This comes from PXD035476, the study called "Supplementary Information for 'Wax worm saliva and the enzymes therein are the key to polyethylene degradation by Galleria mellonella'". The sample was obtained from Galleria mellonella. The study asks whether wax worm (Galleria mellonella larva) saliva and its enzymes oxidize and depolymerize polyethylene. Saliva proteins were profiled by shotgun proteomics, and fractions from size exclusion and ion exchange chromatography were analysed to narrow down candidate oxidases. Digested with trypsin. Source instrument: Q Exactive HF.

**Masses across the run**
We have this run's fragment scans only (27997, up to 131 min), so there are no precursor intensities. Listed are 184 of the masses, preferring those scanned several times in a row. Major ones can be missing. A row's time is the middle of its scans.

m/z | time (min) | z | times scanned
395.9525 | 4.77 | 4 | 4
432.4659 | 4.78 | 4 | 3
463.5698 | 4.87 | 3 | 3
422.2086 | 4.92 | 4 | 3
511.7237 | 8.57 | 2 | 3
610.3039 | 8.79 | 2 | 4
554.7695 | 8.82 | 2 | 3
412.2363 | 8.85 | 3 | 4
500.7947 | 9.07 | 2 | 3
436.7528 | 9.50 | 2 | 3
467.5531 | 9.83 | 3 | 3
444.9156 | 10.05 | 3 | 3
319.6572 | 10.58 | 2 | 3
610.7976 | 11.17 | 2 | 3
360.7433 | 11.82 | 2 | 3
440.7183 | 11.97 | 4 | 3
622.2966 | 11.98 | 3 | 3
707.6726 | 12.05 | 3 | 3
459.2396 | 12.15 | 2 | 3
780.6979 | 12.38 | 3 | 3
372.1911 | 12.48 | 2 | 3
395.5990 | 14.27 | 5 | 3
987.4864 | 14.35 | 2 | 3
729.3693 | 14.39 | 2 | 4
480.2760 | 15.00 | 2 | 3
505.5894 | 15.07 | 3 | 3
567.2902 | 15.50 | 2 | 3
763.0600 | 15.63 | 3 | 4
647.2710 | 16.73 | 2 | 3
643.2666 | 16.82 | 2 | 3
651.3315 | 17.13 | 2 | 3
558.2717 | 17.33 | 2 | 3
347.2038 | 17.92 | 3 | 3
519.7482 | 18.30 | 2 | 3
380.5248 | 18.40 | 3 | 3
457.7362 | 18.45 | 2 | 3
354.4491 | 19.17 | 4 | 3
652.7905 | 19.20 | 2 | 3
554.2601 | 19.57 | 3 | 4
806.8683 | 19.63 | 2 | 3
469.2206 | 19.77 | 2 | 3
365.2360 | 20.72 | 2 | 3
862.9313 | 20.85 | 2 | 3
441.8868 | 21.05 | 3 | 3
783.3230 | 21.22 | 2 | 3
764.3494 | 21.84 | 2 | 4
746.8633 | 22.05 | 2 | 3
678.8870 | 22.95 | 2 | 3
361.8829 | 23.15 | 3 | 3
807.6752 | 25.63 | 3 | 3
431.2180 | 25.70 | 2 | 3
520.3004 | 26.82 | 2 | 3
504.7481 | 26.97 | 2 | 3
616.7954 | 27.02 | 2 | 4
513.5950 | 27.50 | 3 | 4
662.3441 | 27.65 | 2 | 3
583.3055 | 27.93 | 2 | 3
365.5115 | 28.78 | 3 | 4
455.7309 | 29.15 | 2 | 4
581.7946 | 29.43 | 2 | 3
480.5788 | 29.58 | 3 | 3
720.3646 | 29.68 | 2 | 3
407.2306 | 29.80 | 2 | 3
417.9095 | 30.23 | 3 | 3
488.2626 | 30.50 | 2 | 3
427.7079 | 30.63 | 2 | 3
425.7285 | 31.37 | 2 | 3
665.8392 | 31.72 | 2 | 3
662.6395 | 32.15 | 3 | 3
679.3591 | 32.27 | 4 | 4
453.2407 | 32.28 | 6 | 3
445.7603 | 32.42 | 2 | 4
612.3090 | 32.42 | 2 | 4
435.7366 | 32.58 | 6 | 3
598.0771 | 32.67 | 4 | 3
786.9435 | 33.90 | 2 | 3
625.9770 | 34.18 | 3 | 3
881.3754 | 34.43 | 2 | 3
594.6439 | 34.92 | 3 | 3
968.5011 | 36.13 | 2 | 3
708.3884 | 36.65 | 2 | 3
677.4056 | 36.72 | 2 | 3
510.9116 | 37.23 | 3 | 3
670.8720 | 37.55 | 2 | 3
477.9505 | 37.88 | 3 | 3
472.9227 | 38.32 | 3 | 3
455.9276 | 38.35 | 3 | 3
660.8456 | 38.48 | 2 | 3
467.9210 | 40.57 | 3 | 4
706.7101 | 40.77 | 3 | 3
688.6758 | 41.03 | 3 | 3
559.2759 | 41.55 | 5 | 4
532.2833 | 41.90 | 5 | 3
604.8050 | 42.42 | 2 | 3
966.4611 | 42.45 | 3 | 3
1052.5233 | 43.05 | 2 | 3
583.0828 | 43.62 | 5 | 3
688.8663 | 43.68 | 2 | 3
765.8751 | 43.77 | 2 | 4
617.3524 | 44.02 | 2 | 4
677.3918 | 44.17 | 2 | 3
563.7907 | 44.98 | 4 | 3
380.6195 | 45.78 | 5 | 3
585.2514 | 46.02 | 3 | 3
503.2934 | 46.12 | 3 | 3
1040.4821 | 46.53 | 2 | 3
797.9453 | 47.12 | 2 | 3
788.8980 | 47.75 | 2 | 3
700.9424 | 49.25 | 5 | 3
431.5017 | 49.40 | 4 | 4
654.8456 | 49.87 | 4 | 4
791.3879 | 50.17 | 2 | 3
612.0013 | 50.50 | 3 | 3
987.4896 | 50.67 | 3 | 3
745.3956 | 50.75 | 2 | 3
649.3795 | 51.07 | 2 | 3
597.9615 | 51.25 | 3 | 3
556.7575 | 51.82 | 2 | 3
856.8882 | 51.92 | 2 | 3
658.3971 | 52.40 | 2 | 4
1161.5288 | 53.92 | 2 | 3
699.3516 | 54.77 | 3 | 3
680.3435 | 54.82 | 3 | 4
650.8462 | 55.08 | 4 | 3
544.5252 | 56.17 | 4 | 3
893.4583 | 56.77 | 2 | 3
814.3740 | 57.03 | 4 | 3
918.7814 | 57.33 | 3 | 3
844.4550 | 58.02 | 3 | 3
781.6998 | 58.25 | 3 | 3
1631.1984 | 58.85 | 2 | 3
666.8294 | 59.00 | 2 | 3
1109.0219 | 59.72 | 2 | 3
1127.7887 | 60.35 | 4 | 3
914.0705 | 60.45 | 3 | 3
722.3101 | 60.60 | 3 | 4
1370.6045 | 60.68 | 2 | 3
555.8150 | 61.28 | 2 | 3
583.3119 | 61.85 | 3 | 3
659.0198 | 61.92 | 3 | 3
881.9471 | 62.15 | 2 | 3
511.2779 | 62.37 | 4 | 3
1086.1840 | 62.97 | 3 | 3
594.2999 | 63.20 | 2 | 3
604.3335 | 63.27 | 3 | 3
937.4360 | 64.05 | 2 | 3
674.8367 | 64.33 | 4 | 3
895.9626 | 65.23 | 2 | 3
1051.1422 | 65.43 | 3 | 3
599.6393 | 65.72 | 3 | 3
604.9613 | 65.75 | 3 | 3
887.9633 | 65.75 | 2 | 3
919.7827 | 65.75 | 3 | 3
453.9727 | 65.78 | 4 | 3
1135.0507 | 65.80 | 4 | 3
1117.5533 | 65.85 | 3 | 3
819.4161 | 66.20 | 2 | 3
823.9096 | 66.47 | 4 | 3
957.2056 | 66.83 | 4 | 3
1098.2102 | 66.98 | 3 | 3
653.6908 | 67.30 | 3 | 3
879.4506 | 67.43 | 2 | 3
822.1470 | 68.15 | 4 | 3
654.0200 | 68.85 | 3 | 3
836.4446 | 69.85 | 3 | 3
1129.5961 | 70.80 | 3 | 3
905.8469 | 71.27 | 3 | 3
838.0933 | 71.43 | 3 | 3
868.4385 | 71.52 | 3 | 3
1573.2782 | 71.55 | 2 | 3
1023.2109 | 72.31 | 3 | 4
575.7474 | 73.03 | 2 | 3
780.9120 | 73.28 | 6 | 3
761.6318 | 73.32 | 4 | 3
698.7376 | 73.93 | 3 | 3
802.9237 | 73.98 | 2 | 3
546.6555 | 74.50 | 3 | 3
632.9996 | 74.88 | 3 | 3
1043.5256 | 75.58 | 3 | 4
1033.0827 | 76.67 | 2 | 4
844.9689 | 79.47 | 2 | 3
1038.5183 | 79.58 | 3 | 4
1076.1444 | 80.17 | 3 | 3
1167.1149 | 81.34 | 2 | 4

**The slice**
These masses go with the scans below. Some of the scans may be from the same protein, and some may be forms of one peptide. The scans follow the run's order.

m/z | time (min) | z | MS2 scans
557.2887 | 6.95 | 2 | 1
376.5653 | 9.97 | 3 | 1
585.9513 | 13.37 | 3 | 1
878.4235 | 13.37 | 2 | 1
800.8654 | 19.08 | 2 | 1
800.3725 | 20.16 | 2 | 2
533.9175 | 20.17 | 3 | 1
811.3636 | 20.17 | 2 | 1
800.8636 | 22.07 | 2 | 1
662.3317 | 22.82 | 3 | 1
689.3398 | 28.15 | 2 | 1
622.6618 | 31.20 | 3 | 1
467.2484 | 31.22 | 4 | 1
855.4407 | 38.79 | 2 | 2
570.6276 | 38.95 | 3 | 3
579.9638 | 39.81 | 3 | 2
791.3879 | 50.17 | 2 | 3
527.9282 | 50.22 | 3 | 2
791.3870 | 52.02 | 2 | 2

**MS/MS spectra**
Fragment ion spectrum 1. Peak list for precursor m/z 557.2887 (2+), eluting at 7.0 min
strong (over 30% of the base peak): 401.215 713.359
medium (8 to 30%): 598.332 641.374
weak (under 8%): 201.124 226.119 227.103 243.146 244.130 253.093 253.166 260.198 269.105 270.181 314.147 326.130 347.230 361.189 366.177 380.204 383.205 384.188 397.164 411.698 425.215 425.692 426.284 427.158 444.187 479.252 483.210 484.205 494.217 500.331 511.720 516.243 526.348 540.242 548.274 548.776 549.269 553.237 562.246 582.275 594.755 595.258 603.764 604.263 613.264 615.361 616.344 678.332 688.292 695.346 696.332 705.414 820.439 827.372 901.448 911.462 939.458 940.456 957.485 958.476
Proposed sequence: GVLRGDDPER (very strong, 99%)
Source protein: Apolipophorin isoform X1 (LOC113521068, A0A6J1X726)
Explained peaks:
ion	m/z
PE internal	227.103
b3	270.181
y3-H2O	383.205
y3-NH3	384.188
y3	401.215
b4	426.284
RGDD internal	444.187
y4	516.243
precursor-NH3 2+	548.776
b6	598.332
y5-H2O	613.264
y6	688.292
b7-H2O	695.346
b7-NH3	696.332
b7	713.359
y7-NH3	827.372
a9	911.462
b9	939.458
y8-NH3	940.456
y8	957.485

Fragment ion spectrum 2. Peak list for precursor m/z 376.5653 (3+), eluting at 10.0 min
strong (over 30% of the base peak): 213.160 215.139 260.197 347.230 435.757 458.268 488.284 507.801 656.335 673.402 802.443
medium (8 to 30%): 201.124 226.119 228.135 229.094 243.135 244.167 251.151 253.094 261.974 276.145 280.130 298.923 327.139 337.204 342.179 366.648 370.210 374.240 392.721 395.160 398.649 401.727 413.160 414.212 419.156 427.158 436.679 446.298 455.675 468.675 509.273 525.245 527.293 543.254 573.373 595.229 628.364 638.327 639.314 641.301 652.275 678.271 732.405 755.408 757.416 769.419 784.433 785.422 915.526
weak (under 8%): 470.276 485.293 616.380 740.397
Proposed sequence: LVLEK[+57.0215]NNLK (strong, 90%)
Source protein: Apolipophorin isoform X1 (LOC113521068, A0A6J1X726)
Explained peaks:
ion	m/z
b2	213.160
LE-CO internal	215.139
NL internal	228.135
NN internal	229.094
LE internal	243.135
y2	260.197
y5 2+	337.204
NNL internal	342.179
y3	374.240
y6-H2O 2+	392.721
y6 2+	401.727
K[+57.0215]NN internal	414.212
y7 2+	458.268
y4-H2O	470.276
y4	488.284
y8 2+	507.801
K[+57.0215]NNL internal	527.293
EK[+57.0215]NN internal	543.254
y5	673.402
y6-H2O	784.433
y6-NH3	785.422
y6	802.443
y7	915.526

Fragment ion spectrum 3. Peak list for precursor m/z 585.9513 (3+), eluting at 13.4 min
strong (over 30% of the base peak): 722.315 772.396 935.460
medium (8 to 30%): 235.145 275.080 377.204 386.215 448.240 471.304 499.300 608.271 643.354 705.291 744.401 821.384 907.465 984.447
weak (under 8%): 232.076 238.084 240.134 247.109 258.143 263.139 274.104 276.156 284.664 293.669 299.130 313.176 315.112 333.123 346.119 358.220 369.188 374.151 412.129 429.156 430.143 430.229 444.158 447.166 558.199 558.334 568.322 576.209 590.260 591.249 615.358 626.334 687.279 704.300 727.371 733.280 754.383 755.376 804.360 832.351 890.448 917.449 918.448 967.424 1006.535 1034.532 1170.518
Proposed sequence: RTQLSGEYVNC[+57.0215]ATEK (very strong, 99%)
Source protein: Apolipophorin isoform X1 (LOC113521068, A0A6J1X726)
Explained peaks:
ion	m/z
C[+57.0215]A internal	232.076
YV-CO internal	235.145
y2-H2O	258.143
YV internal	263.139
SGE internal	274.104
NC[+57.0215] internal	275.080
y2	276.156
b5-H2O 2+	284.664
b5 2+	293.669
b6-H2O 2+	313.176
C[+57.0215]AT-H2O internal	315.112
C[+57.0215]AT internal	333.123
NC[+57.0215]A internal	346.119
a3	358.220
b3-NH3	369.188
VNC[+57.0215] internal	374.151
y3	377.204
b3	386.215
y4-H2O	430.229
NC[+57.0215]AT internal	447.166
y4	448.240
a4	471.304
b4	499.300
b5-H2O	568.322
y5-H2O	590.260
y5-NH3	591.249
y5	608.271
a6	615.358
b6	643.354
y6-H2O	704.300
y6-NH3	705.291
y6	722.315
a7	744.401
b7-H2O	754.383
b7-NH3	755.376
b7	772.396
y7-NH3	804.360
y7	821.384
a8	907.465
b8-H2O	917.449
b8-H2O isotope	918.448
b8	935.460
y8-NH3	967.424
y8	984.447
a9	1006.535
b9	1034.532
y10	1170.518

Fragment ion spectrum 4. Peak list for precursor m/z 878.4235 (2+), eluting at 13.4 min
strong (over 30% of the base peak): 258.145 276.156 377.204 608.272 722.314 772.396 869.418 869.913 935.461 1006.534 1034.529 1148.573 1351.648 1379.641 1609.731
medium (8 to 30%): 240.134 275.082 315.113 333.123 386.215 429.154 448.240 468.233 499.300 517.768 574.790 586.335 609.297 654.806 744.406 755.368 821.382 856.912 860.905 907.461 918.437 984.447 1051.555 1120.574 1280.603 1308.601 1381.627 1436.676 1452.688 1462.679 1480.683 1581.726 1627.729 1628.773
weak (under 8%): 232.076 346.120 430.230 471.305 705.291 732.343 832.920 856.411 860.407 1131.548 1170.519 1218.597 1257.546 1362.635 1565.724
Same neutral mass as scan 3, in a different charge state and at about the same time. Recurring here: that scan's y2, y3, y4, y5, y6, y7, y8 and y10.
Proposed sequence: RTQLSGEYVNC[+57.0215]ATEK (very strong, 99%)
Source protein: Apolipophorin isoform X1 (LOC113521068, A0A6J1X726)
Explained peaks:
ion	m/z
C[+57.0215]A internal	232.076
y2-H2O	258.145
NC[+57.0215] internal	275.082
y2	276.156
C[+57.0215]AT-H2O internal	315.113
C[+57.0215]AT internal	333.123
NC[+57.0215]A internal	346.120
y3	377.204
b3	386.215
y4-H2O	430.230
y4	448.240
b8 2+	468.233
a4	471.305
b4	499.300
b9 2+	517.768
b10 2+	574.790
b5	586.335
y5	608.272
b11 2+	654.806
y6-NH3	705.291
y6	722.314
a7	744.406
b7-NH3	755.368
b7	772.396
y7	821.382
precursor-H2O 2+	869.418
precursor-NH3 2+	869.913
a8	907.461
b8-NH3	918.437
b8	935.461
y8	984.447
a9	1006.534
b9	1034.529
a10	1120.574
b10-NH3	1131.548
b10	1148.573
y10	1170.519
y11	1257.546
a11	1280.603
b11	1308.601
a12	1351.648
b12	1379.641
a13	1452.688
b13-H2O	1462.679
b13	1480.683
y14-H2O	1581.726
b14	1609.731

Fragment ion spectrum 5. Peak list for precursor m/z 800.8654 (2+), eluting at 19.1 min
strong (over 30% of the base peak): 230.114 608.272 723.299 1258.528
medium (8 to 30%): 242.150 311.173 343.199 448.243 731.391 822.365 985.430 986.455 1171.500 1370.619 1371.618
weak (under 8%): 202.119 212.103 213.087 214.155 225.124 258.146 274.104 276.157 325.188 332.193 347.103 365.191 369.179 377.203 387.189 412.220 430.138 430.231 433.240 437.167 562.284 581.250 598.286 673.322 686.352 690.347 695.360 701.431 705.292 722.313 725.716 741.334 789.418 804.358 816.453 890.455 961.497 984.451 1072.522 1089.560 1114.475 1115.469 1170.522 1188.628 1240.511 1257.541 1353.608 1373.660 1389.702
Compared with scan 3, the neutral mass is about 155.12 Da lighter. Recurring here: scan 3's y2, y3, y4 and y5.
Proposed sequence: TQLSGEYVN[+0.9840]C[+57.0215]ATEK (very strong, 99%)
Source protein: Apolipophorin isoform X1 (LOC113521068, A0A6J1X726)
Explained peaks:
ion	m/z
a2	202.119
b2-H2O	212.103
b2-NH3	213.087
QL-CO internal	214.155
b2	230.114
QL internal	242.150
y2-H2O	258.146
SGE internal	274.104
y2	276.157
b3-H2O	325.188
b3	343.199
N[+0.9840]C[+57.0215]A internal	347.103
y3	377.203
LSGE internal	387.189
b4-H2O	412.220
b4	430.231
SGEY internal	437.167
y4	448.243
b6-H2O	598.286
y5	608.272
y6-H2O	705.292
y6	723.299
y13-H2O 2+	741.334
y7-H2O	804.358
y7	822.365
y8	985.430
y9	1114.475
y9 isotope	1115.469
y10	1171.500
y11-H2O	1240.511
y11	1258.528
y12-H2O	1353.608
y12	1371.618

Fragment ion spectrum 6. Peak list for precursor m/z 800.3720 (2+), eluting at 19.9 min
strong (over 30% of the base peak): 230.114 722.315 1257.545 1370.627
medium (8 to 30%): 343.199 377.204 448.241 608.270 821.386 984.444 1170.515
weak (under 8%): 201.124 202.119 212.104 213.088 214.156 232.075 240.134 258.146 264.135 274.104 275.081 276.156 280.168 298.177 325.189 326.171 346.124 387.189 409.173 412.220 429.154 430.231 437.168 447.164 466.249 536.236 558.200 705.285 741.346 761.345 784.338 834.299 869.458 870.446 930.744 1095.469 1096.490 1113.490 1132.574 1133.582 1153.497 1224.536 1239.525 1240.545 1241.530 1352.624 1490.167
Relative to scan 5, the neutral mass is about 0.99 Da lighter. The peaks in common include scan 5's b2, b3, b4, y2, y3, y4 and y5. Moved by the same mass: that scan's y6 to 722.315, y7 to 821.386, y8 to 984.444, y9 to 1113.490, y10 to 1170.515.
Proposed sequence: TQLSGEYVNC[+57.0215]ATEK (very strong, 99%)
Source protein: Apolipophorin isoform X1 (LOC113521068, A0A6J1X726)
Explained peaks:
ion	m/z
LS internal	201.124
a2	202.119
b2-H2O	212.104
b2-NH3	213.088
b2	230.114
C[+57.0215]A internal	232.075
y2-H2O	258.146
SGE internal	274.104
NC[+57.0215] internal	275.081
y2	276.156
b3-H2O	325.189
b3-NH3	326.171
b3	343.199
y3	377.204
LSGE internal	387.189
b4-H2O	412.220
b4	430.231
SGEY internal	437.168
NC[+57.0215]AT internal	447.164
y4	448.241
y5	608.270
y6-NH3	705.285
y6	722.315
b7-H2O	761.345
y7	821.386
y8	984.444
y9	1113.490
y10	1170.515
y11-H2O	1239.525
y11	1257.545
y12-H2O	1352.624
y12	1370.627

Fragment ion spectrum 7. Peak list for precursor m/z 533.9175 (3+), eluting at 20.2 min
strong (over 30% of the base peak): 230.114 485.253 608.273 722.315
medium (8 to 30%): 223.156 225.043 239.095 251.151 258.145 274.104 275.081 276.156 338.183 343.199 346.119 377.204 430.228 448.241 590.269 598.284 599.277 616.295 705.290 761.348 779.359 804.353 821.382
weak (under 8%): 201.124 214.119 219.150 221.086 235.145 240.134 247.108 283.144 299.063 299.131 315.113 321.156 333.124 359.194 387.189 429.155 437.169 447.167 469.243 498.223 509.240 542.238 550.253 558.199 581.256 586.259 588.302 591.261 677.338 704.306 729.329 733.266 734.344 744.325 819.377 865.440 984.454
The same neutral mass as scan 6, in a different charge state and at about the same time. The peaks in common include that scan's b4, y2, y3, y4, y5, y6, y7 and y8.
Proposed sequence: TQLSGEYVNC[+57.0215]ATEK (very strong, 99%)
Source protein: Apolipophorin isoform X1 (LOC113521068, A0A6J1X726)
Explained peaks:
ion	m/z
LS internal	201.124
VN internal	214.119
b2	230.114
y2-H2O	258.145
SGE internal	274.104
NC[+57.0215] internal	275.081
y2	276.156
C[+57.0215]AT-H2O internal	315.113
C[+57.0215]AT internal	333.124
b3	343.199
NC[+57.0215]A internal	346.119
y3-H2O	359.194
y3	377.204
LSGE internal	387.189
b4	430.228
SGEY internal	437.169
NC[+57.0215]AT internal	447.167
y4	448.241
b5-H2O	469.243
a6	588.302
b6-H2O	598.284
y5	608.273
b6	616.295
y6-H2O	704.306
y6-NH3	705.290
y6	722.315
b7-H2O	761.348
b7	779.359
y7-NH3	804.353
y7	821.382
y8	984.454

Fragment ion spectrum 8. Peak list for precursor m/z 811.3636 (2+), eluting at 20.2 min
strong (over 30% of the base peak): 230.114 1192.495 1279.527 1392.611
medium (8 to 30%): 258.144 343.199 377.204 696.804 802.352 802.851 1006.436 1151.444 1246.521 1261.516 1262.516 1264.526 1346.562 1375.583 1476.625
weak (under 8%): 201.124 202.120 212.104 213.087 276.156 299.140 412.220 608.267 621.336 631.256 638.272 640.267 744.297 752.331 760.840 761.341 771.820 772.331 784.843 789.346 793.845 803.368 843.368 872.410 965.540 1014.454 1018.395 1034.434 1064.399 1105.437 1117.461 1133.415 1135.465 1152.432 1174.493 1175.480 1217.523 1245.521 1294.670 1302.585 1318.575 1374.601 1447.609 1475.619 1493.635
Proposed sequence: unknown

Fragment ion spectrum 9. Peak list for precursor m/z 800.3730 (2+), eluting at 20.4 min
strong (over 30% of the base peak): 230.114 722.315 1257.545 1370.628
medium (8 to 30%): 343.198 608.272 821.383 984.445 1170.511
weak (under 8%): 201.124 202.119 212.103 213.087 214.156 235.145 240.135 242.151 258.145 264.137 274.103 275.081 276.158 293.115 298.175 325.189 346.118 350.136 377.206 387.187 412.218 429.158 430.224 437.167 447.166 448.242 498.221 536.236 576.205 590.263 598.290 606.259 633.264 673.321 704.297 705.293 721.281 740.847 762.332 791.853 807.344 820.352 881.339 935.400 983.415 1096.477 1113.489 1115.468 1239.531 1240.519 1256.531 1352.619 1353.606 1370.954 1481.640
Same neutral mass as scan 7, in a different charge state and at about the same time. Shared peaks include that scan's b3, y2, y3, y4, y5, y6, y7 and y8.
Proposed sequence: TQLSGEYVNC[+57.0215]ATEK (very strong, 99%)
Source protein: Apolipophorin isoform X1 (LOC113521068, A0A6J1X726)
Explained peaks:
ion	m/z
LS internal	201.124
a2	202.119
b2-H2O	212.103
b2-NH3	213.087
QL-CO internal	214.156
b2	230.114
QL internal	242.151
y2-H2O	258.145
SGE internal	274.103
NC[+57.0215] internal	275.081
y2	276.158
EY internal	293.115
b3-H2O	325.189
b3	343.198
NC[+57.0215]A internal	346.118
GEY internal	350.136
y3	377.206
LSGE internal	387.187
b4-H2O	412.218
SGEY internal	437.167
NC[+57.0215]AT internal	447.166
y4	448.242
y5-H2O	590.263
b6-H2O	598.290
y5	608.272
y6-H2O	704.297
y6-NH3	705.293
y6	722.315
y13-H2O 2+	740.847
b7-NH3	762.332
precursor-NH3 2+	791.853
y7	821.383
y8	984.445
y9	1113.489
y10	1170.511
y11-H2O	1239.531
y11-NH3	1240.519
y11	1257.545
y12-H2O	1352.619
y12-NH3	1353.606
y12	1370.628

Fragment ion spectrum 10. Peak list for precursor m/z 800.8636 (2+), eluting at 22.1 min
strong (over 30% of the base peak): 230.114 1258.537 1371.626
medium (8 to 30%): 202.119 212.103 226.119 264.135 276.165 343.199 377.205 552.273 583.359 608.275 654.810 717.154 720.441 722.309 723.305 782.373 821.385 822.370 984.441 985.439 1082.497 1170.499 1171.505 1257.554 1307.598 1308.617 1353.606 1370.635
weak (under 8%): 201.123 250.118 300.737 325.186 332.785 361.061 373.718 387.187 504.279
The same precursor as scan 5, but 3 min later. The peaks in common include that scan's y3, y5, y6, y7, y8, y10, y11 and y12.
Proposed sequence: TQLSGEYVN[+0.9840]C[+57.0215]ATEK (very strong, 98%)
Source protein: Apolipophorin isoform X1 (LOC113521068, A0A6J1X726)
Explained peaks:
ion	m/z
LS internal	201.123
a2	202.119
b2-H2O	212.103
b2	230.114
b3-H2O	325.186
b3	343.199
y3	377.205
y5	608.275
y6	723.305
y7	822.370
y8	985.439
y10	1171.505
y11	1258.537
y12-H2O	1353.606
y12	1371.626

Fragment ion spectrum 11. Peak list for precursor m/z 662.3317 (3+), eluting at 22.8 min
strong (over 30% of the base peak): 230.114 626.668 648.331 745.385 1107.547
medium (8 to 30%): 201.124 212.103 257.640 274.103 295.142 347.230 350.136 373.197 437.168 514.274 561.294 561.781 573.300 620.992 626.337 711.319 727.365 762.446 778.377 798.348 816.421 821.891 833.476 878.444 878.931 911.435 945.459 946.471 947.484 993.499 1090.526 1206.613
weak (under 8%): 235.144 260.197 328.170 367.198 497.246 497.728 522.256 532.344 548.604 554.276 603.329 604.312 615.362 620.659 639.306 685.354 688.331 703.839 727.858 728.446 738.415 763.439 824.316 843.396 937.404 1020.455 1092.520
Against scan 9, the neutral mass is about 385.24 Da heavier. Recurring here: scan 9's b2. Moved by the same mass: that scan's y3 to 762.446 (y6 here), y4 to 833.476 (y7 here), y5 to 993.499 (y8 here), y6 to 1107.547 (y9 here), y7 to 1206.613 (y10 here).
Proposed sequence: TQLSGEYVNC[+57.0215]ATEK[+57.0215]SIK (strong, 85%) or something unlisted (very weak, 15%)
Source protein: Apolipophorin isoform X1 (LOC113521068, A0A6J1X726)
Explained peaks:
ion	m/z
b2-H2O	212.103
b2	230.114
y2	260.197
SGE internal	274.103
y3	347.230
GEY internal	350.136
SGEY internal	437.168
y4	532.344
y9 2+	554.276
y11 2+	685.354
y6	762.446
y13 2+	778.377
y14 2+	821.891
y7	833.476
y15 2+	878.444
b16-NH3 2+	911.435
y8	993.499
y9-NH3	1090.526
y9	1107.547
y10	1206.613

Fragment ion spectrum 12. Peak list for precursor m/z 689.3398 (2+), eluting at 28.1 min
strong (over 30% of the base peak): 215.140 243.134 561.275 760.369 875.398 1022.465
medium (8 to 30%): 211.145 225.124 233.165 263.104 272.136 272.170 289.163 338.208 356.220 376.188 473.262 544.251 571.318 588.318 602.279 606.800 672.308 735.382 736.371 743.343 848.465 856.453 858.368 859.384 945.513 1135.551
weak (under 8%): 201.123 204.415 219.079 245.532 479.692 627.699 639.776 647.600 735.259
Proposed sequence: ELLFDAQGSQNR (strong, 90%)
Source protein: Apolipophorin isoform X1 (LOC113521068, A0A6J1X726)
Explained peaks:
ion	m/z
a2	215.140
b2-H2O	225.124
b2	243.134
FD internal	263.104
y2-NH3	272.136
y2	289.163
b3-H2O	338.208
b3	356.220
LFD internal	376.188
y5-NH3	544.251
y5	561.275
y6-NH3	672.308
y7-NH3	743.343
y7	760.369
y8-NH3	858.368
y8	875.398
y9	1022.465
y10	1135.551

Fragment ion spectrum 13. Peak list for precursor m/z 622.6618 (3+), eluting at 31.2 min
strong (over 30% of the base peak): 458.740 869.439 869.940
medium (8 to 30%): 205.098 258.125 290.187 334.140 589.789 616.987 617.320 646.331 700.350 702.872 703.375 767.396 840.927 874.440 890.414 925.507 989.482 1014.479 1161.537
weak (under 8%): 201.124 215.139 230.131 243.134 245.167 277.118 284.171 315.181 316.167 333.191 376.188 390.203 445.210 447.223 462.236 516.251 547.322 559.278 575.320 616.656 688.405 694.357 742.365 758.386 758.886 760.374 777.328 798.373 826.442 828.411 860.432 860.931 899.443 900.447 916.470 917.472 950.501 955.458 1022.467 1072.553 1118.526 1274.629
Proposed sequence: KGFELLFDAQGSQNRR (very strong, 99%)
Source protein: Apolipophorin isoform X1 (LOC113521068, A0A6J1X726)
Explained peaks:
ion	m/z
GF internal	205.098
EL-CO internal	215.139
EL internal	243.134
FE internal	277.118
b3-H2O	315.181
b3-NH3	316.167
b3	333.191
GFE internal	334.140
LFD internal	376.188
FEL internal	390.203
b4-NH3	445.210
GFEL internal	447.223
y8 2+	458.740
b4	462.236
y9 2+	516.251
a5	547.322
b5	575.320
y10 2+	589.789
precursor-H2O 3+	616.656
precursor-NH3 3+	616.987
precursor-NH3 3+ isotope	617.320
y11 2+	646.331
b6	688.405
y12-NH3 2+	694.357
y6-NH3	700.350
y12 2+	702.872
y12 2+ isotope	703.375
y13-H2O 2+	758.386
y13-NH3 2+	758.886
y13 2+	767.396
y7-NH3	828.411
y14 2+	840.927
y15-H2O 2+	860.432
y15-NH3 2+	860.931
y15 2+	869.439
y15 2+ isotope	869.940
y8-NH3	899.443
y8-NH3 isotope	900.447
y8	916.470
y8 isotope	917.472
b8	950.501
y9-NH3	1014.479
y10-NH3	1161.537
y11-NH3	1274.629

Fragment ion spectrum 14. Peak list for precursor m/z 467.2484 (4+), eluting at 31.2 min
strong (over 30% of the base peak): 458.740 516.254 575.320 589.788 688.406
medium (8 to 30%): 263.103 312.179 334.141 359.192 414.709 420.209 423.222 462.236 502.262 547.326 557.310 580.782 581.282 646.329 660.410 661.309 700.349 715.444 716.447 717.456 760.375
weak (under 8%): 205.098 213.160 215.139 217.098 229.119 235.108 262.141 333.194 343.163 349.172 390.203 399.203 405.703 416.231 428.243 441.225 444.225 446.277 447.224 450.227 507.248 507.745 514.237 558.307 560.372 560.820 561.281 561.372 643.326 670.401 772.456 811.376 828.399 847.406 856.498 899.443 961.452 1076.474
The same neutral mass as scan 13, in a different charge state and at about the same time. Recurring here: scan 13's b3, b4, b5, b6, y8 2+, y9 2+, y10 2+ and y11 2+.
Proposed sequence: KGFELLFDAQGSQNRR (very strong, 99%)
Source protein: Apolipophorin isoform X1 (LOC113521068, A0A6J1X726)
Explained peaks:
ion	m/z
GF internal	205.098
FD-CO internal	235.108
FD internal	263.103
b3	333.194
GFE internal	334.141
y6 2+	359.192
FEL internal	390.203
y7-NH3 2+	414.709
y7 2+	423.222
b4-H2O	444.225
GFEL internal	447.224
y8-NH3 2+	450.227
y8 2+	458.740
b4	462.236
y9-H2O 2+	507.248
y9-NH3 2+	507.745
y9 2+	516.254
a5	547.326
b5-H2O	557.310
b5	575.320
y10-H2O 2+	580.782
y10-H2O 2+ isotope	581.282
y10 2+	589.788
y5-NH3	643.326
y11 2+	646.329
a6	660.410
b6	688.406
y6-NH3	700.349
y8-NH3	899.443

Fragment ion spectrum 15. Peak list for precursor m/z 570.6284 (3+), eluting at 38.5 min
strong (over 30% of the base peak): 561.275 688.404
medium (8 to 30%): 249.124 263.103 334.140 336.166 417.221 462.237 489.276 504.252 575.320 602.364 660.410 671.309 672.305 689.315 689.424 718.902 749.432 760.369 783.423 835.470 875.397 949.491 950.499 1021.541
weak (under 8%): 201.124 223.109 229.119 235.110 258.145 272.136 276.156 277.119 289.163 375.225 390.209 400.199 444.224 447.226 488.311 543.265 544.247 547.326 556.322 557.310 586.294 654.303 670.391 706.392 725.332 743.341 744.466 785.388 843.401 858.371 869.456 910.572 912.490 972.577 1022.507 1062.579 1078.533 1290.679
Relative to scan 13, this peptide measures about 156.10 Da lighter. Shared peaks include that scan's b4, b5, b6 and b8. Shifted by that mass: that scan's y8 to 760.369 (y7 here).
Proposed sequence: KGFELLFDAQGSQNR (very strong, 99%)
Source protein: Apolipophorin isoform X1 (LOC113521068, A0A6J1X726)
Explained peaks:
ion	m/z
b4-NH3 2+	223.109
FD-CO internal	235.110
FE-CO internal	249.124
FD internal	263.103
y2-NH3	272.136
FE internal	277.119
y2	289.163
GFE internal	334.140
y6-H2O 2+	336.166
y3-NH3	400.199
y3	417.221
b4-H2O	444.224
GFEL internal	447.226
b4	462.237
y4	504.252
y5-H2O	543.265
y5-NH3	544.247
a5	547.326
b5-H2O	557.310
y5	561.275
b5	575.320
a6	660.410
b6-H2O	670.391
y6-NH3	672.305
b6	688.404
y7-NH3	743.341
y7	760.369
b7	835.470
y8-NH3	858.371
y8	875.397
b8	950.499
b9	1021.541

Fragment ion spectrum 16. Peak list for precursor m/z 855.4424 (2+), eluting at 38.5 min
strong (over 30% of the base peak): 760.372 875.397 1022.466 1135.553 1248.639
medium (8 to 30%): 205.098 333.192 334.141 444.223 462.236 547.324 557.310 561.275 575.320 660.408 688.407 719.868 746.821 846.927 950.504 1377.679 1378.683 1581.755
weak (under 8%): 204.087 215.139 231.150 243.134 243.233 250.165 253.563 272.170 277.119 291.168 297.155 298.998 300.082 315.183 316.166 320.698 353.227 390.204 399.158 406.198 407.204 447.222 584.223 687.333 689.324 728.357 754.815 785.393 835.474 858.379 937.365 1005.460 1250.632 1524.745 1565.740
Same neutral mass as scan 15, in a different charge state and at about the same time. Shared peaks include scan 15's b4, b5, b6, b7, b8, y5, y7 and y8.
Proposed sequence: KGFELLFDAQGSQNR (strong, 90%)
Source protein: Apolipophorin isoform X1 (LOC113521068, A0A6J1X726)
Explained peaks:
ion	m/z
GF internal	205.098
EL-CO internal	215.139
EL internal	243.134
FE internal	277.119
b3-H2O	315.183
b3-NH3	316.166
b3	333.192
GFE internal	334.141
FEL internal	390.204
b4-H2O	444.223
GFEL internal	447.222
b4	462.236
a5	547.324
b5-H2O	557.310
y5	561.275
b5	575.320
a6	660.408
b6	688.407
y7	760.372
b7	835.474
precursor-NH3 2+	846.927
y8-NH3	858.379
y8	875.397
b8	950.504
y9	1022.466
y10	1135.553
y11	1248.639
y12	1377.679
y12 isotope	1378.683
y13	1524.745
y14	1581.755

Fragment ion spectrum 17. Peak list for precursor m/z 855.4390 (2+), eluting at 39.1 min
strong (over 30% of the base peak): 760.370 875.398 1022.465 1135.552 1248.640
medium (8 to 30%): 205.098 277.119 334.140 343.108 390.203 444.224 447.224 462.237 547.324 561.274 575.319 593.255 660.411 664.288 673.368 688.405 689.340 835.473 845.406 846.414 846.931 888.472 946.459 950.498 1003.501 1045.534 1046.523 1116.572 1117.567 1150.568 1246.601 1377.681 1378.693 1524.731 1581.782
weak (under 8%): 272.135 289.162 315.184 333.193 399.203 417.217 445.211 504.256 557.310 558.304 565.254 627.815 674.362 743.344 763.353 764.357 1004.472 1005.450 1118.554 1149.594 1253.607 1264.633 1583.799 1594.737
Same neutral mass as scan 15, in a different charge state. Recurring here: that scan's b7, b8, y2, y3, y4, y5, y7 and y8.
Proposed sequence: KGFELLFDAQGSQNR (very strong, 99%)
Source protein: Apolipophorin isoform X1 (LOC113521068, A0A6J1X726)
Explained peaks:
ion	m/z
GF internal	205.098
y2-NH3	272.135
FE internal	277.119
y2	289.162
b3-H2O	315.184
b3	333.193
GFE internal	334.140
FEL internal	390.203
y3	417.217
b4-H2O	444.224
b4-NH3	445.211
GFEL internal	447.224
b4	462.237
y4	504.256
a5	547.324
b5-H2O	557.310
y5	561.274
b5	575.319
a6	660.411
b6	688.405
y6	689.340
y7-NH3	743.344
y7	760.370
b7	835.473
precursor-NH3 2+	846.931
y8	875.398
b8	950.498
y9-NH3	1005.450
y9	1022.465
y10	1135.552
b10	1149.594
y11	1248.640
y12	1377.681
y12 isotope	1378.693
y13	1524.731
y14	1581.782

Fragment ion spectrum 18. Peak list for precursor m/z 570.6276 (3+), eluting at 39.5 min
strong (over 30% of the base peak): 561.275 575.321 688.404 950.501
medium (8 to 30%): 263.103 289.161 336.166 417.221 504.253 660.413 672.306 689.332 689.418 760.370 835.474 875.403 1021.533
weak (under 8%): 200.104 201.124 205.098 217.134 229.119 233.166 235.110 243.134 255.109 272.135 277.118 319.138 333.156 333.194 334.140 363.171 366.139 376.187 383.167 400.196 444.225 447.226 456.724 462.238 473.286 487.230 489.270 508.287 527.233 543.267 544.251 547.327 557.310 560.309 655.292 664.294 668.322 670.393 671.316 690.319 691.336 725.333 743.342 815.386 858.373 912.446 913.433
The same precursor as scan 15. Recurring here: that scan's b8, b9, y2, y3, y4, y5, y7 and y8.
Proposed sequence: KGFELLFDAQGSQNR (very strong, 99%)
Source protein: Apolipophorin isoform X1 (LOC113521068, A0A6J1X726)
Explained peaks:
ion	m/z
AQ internal	200.104
GF internal	205.098
FD-CO internal	235.110
EL internal	243.134
FD internal	263.103
y2-NH3	272.135
FE internal	277.118
y2	289.161
b3	333.194
GFE internal	334.140
y6-H2O 2+	336.166
LFD internal	376.187
y3-NH3	400.196
y3	417.221
b4-H2O	444.225
GFEL internal	447.226
b4	462.238
y4-NH3	487.230
LLFD internal	489.270
y4	504.253
y5-H2O	543.267
y5-NH3	544.251
a5	547.327
b5-H2O	557.310
y5	561.275
b5	575.321
a6	660.413
b6-H2O	670.393
y6-H2O	671.316
y6-NH3	672.306
b6	688.404
y6	689.332
y7-NH3	743.342
y7	760.370
b7	835.474
y8-NH3	858.373
y8	875.403
b8	950.501
b9	1021.533

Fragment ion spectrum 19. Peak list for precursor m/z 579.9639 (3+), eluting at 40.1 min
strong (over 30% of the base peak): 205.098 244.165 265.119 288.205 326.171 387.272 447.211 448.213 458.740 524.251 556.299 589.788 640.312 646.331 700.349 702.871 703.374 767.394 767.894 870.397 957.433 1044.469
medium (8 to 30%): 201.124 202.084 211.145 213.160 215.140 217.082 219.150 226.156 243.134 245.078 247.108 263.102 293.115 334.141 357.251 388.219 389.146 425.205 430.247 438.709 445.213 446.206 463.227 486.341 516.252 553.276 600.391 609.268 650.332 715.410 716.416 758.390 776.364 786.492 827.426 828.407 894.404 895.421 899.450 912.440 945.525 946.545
Against scan 13, the neutral mass is about 128.09 Da lighter. The peaks in common include that scan's y8 2+, y9 2+, y10 2+, y11 2+, y12 2+ and y13 2+. Shifted by that mass: that scan's b3 to 205.098 (b2 here), b4 to 334.141 (b3 here).
Proposed sequence: GFELLFDAQGSQNRR (strong, 90%)
Source protein: Apolipophorin isoform X1 (LOC113521068, A0A6J1X726)
Explained peaks:
ion	m/z
b2	205.098
b3	334.141
y8 2+	458.740
y9 2+	516.252
y4-NH3	556.299
y10 2+	589.788
y11 2+	646.331
y6-NH3	700.349
y12 2+	702.871
y12 2+ isotope	703.374
y13-H2O 2+	758.390
y13 2+	767.394
y13 2+ isotope	767.894
y7-H2O	827.426
y7-NH3	828.407
y8-NH3	899.450

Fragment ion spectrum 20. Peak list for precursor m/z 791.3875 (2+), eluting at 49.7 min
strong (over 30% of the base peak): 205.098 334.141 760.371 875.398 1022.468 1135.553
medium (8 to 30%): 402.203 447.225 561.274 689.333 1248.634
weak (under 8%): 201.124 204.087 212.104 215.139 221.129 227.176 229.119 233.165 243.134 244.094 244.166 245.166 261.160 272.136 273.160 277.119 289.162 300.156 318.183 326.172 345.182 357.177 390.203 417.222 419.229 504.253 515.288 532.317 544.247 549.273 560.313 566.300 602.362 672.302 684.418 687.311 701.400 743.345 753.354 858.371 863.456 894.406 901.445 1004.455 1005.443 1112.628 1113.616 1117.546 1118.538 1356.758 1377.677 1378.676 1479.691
Against scan 18, this peptide measures about 128.10 Da lighter. The peaks in common include scan 18's y2, y3, y4, y5, y6, y7 and y8. Moved by the same mass: that scan's b3 to 205.098 (b2 here), b4 to 334.141 (b3 here), b5 to 447.225 (b4 here), b6 to 560.313 (b5 here).
Proposed sequence: GFELLFDAQGSQNR (very strong, 99%)
Source protein: Apolipophorin isoform X1 (LOC113521068, A0A6J1X726)
Explained peaks:
ion	m/z
b2	205.098
EL-CO internal	215.139
LL internal	227.176
LF-CO internal	233.165
EL internal	243.134
LF internal	261.160
y2-NH3	272.136
FE internal	277.119
y2	289.162
b3	334.141
FEL internal	390.203
y3	417.222
a4	419.229
b4	447.225
y4	504.253
a5	532.317
y5-NH3	544.247
b5	560.313
y5	561.274
y6-NH3	672.302
y6	689.333
y7-NH3	743.345
y7	760.371
y8-NH3	858.371
y8	875.398
y9-NH3	1005.443
y9	1022.468
y10-H2O	1117.546
y10	1135.553
y11	1248.634
y12	1377.677
y12 isotope	1378.676

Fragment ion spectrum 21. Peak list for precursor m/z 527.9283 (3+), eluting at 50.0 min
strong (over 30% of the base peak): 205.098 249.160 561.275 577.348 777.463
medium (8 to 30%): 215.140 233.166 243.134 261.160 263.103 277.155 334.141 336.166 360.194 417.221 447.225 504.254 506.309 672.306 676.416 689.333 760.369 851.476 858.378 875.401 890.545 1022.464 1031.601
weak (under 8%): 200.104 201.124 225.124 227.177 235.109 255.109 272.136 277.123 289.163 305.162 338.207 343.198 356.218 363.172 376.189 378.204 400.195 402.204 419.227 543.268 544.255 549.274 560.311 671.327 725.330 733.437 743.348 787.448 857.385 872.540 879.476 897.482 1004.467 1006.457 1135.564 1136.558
Same neutral mass as scan 20, in a different charge state and at about the same time. Recurring here: that scan's y3, y4, y5, y6, y7, y8, y9 and y10.
Proposed sequence: GFELLFDAQGSQNR (very strong, 99%)
Source protein: Apolipophorin isoform X1 (LOC113521068, A0A6J1X726)
Explained peaks:
ion	m/z
AQ internal	200.104
b2	205.098
EL-CO internal	215.140
EL-H2O internal	225.124
LL internal	227.177
LF-CO internal	233.166
FD-CO internal	235.109
EL internal	243.134
LF internal	261.160
FD internal	263.103
y2-NH3	272.136
y2	289.163
b3	334.141
y6-H2O 2+	336.166
ELL-H2O internal	338.207
ELL internal	356.218
LFD internal	376.189
y3-NH3	400.195
y3	417.221
a4	419.227
b4	447.225
y4	504.254
y5-H2O	543.268
y5-NH3	544.255
b5	560.311
y5	561.275
y6-H2O	671.327
y6-NH3	672.306
y6	689.333
y7-NH3	743.348
y7	760.369
y8-H2O	857.385
y8-NH3	858.378
y8	875.401
b9-NH3	1004.467
y9	1022.464
y10	1135.564
y10 isotope	1136.558
Another precursor seems to contribute: YLTVAAIFR, 2+, precursor 527.31. Ions: b2 277.155, b3 378.204, y4 506.309, y5 577.348, y6 676.416, y7 777.463, y8 890.545

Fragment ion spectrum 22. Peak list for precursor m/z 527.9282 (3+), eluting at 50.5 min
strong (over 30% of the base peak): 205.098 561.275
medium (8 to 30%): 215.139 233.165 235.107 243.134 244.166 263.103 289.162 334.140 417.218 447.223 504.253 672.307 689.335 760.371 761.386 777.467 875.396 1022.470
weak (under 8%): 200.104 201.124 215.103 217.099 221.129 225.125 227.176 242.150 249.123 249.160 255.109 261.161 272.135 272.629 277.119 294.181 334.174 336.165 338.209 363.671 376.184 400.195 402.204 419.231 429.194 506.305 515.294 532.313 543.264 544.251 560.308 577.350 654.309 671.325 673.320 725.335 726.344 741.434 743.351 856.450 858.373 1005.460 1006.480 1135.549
Same precursor as scan 21. Recurring here: that scan's y3, y4, y5, y6, y7, y8, y9 and y10.
Proposed sequence: GFELLFDAQGSQNR (very strong, 99%)
Source protein: Apolipophorin isoform X1 (LOC113521068, A0A6J1X726)
Explained peaks:
ion	m/z
AQ internal	200.104
b2	205.098
EL-CO internal	215.139
EL-H2O internal	225.125
LL internal	227.176
LF-CO internal	233.165
FD-CO internal	235.107
EL internal	243.134
FE-CO internal	249.123
LF internal	261.161
FD internal	263.103
y2-NH3	272.135
y5-NH3 2+	272.629
FE internal	277.119
y2	289.162
b3	334.140
y6-H2O 2+	336.165
LFD internal	376.184
y3-NH3	400.195
y3	417.218
a4	419.231
y8-H2O 2+	429.194
b4	447.223
y4	504.253
a5	532.313
y5-H2O	543.264
y5-NH3	544.251
b5	560.308
y5	561.275
y6-H2O	671.325
y6-NH3	672.307
y6	689.335
y7-NH3	743.351
y7	760.371
y8-NH3	858.373
y8	875.396
y9	1022.470
y10	1135.549

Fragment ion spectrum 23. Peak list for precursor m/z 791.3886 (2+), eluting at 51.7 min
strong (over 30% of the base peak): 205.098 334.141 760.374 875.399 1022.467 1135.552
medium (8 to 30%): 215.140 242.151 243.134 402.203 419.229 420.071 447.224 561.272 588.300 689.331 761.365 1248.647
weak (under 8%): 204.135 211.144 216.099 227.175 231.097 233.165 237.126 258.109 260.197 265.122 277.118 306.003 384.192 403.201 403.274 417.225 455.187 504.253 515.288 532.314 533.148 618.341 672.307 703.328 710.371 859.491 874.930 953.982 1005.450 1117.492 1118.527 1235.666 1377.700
Same neutral mass as scan 22, at another charge. Shared peaks include scan 22's y3, y4, y5, y6, y7, y8, y9 and y10.
Proposed sequence: GFELLFDAQGSQNR (very strong, 99%)
Source protein: Apolipophorin isoform X1 (LOC113521068, A0A6J1X726)
Explained peaks:
ion	m/z
b2	205.098
EL-CO internal	215.140
SQ internal	216.099
LL internal	227.175
EL internal	243.134
FE internal	277.118
b3	334.141
y3	417.225
a4	419.229
b4	447.224
y4	504.253
y5	561.272
y6-NH3	672.307
y6	689.331
y7	760.374
y8	875.399
y9-NH3	1005.450
y9	1022.467
y10-NH3	1118.527
y10	1135.552
y11	1248.647

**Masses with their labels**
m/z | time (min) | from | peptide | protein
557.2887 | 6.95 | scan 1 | GVLRGDDPER | Apolipophorin isoform X1 (A0A6J1X726)
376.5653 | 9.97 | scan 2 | LVLEK[+57.0215]NNLK | Apolipophorin isoform X1 (A0A6J1X726)
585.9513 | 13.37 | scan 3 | RTQLSGEYVNC[+57.0215]ATEK | Apolipophorin isoform X1 (A0A6J1X726)
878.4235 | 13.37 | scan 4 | RTQLSGEYVNC[+57.0215]ATEK | Apolipophorin isoform X1 (A0A6J1X726)
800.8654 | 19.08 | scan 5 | TQLSGEYVN[+0.9840]C[+57.0215]ATEK | Apolipophorin isoform X1 (A0A6J1X726)
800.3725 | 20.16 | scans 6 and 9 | TQLSGEYVNC[+57.0215]ATEK | Apolipophorin isoform X1 (A0A6J1X726)
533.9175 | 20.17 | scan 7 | TQLSGEYVNC[+57.0215]ATEK | Apolipophorin isoform X1 (A0A6J1X726)
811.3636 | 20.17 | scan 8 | unassigned | -
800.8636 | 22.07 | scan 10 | TQLSGEYVN[+0.9840]C[+57.0215]ATEK | Apolipophorin isoform X1 (A0A6J1X726)
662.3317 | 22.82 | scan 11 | TQLSGEYVNC[+57.0215]ATEK[+57.0215]SIK | Apolipophorin isoform X1 (A0A6J1X726)
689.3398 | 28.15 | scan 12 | ELLFDAQGSQNR | Apolipophorin isoform X1 (A0A6J1X726)
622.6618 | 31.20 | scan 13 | KGFELLFDAQGSQNRR | Apolipophorin isoform X1 (A0A6J1X726)
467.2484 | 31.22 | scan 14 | KGFELLFDAQGSQNRR | Apolipophorin isoform X1 (A0A6J1X726)
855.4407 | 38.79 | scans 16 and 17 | KGFELLFDAQGSQNR | Apolipophorin isoform X1 (A0A6J1X726)
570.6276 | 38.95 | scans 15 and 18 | KGFELLFDAQGSQNR | Apolipophorin isoform X1 (A0A6J1X726)
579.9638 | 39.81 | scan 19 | GFELLFDAQGSQNRR | Apolipophorin isoform X1 (A0A6J1X726)
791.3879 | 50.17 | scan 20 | GFELLFDAQGSQNR | Apolipophorin isoform X1 (A0A6J1X726)
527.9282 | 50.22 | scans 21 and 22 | GFELLFDAQGSQNR | Apolipophorin isoform X1 (A0A6J1X726)
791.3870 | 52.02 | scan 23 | GFELLFDAQGSQNR | Apolipophorin isoform X1 (A0A6J1X726)

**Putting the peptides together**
- Scans 1, 2, 3, 4, 5, 6, 7, 9, 10, 11, 12, 13, 14, 15, 16, 17, 18, 19, 20, 21, 22 and 23: 10 peptides of Apolipophorin isoform X1 (LOC113521068, A0A6J1X726). These scans cover residues 989-997 and 1003-1045 of its 3305 residues.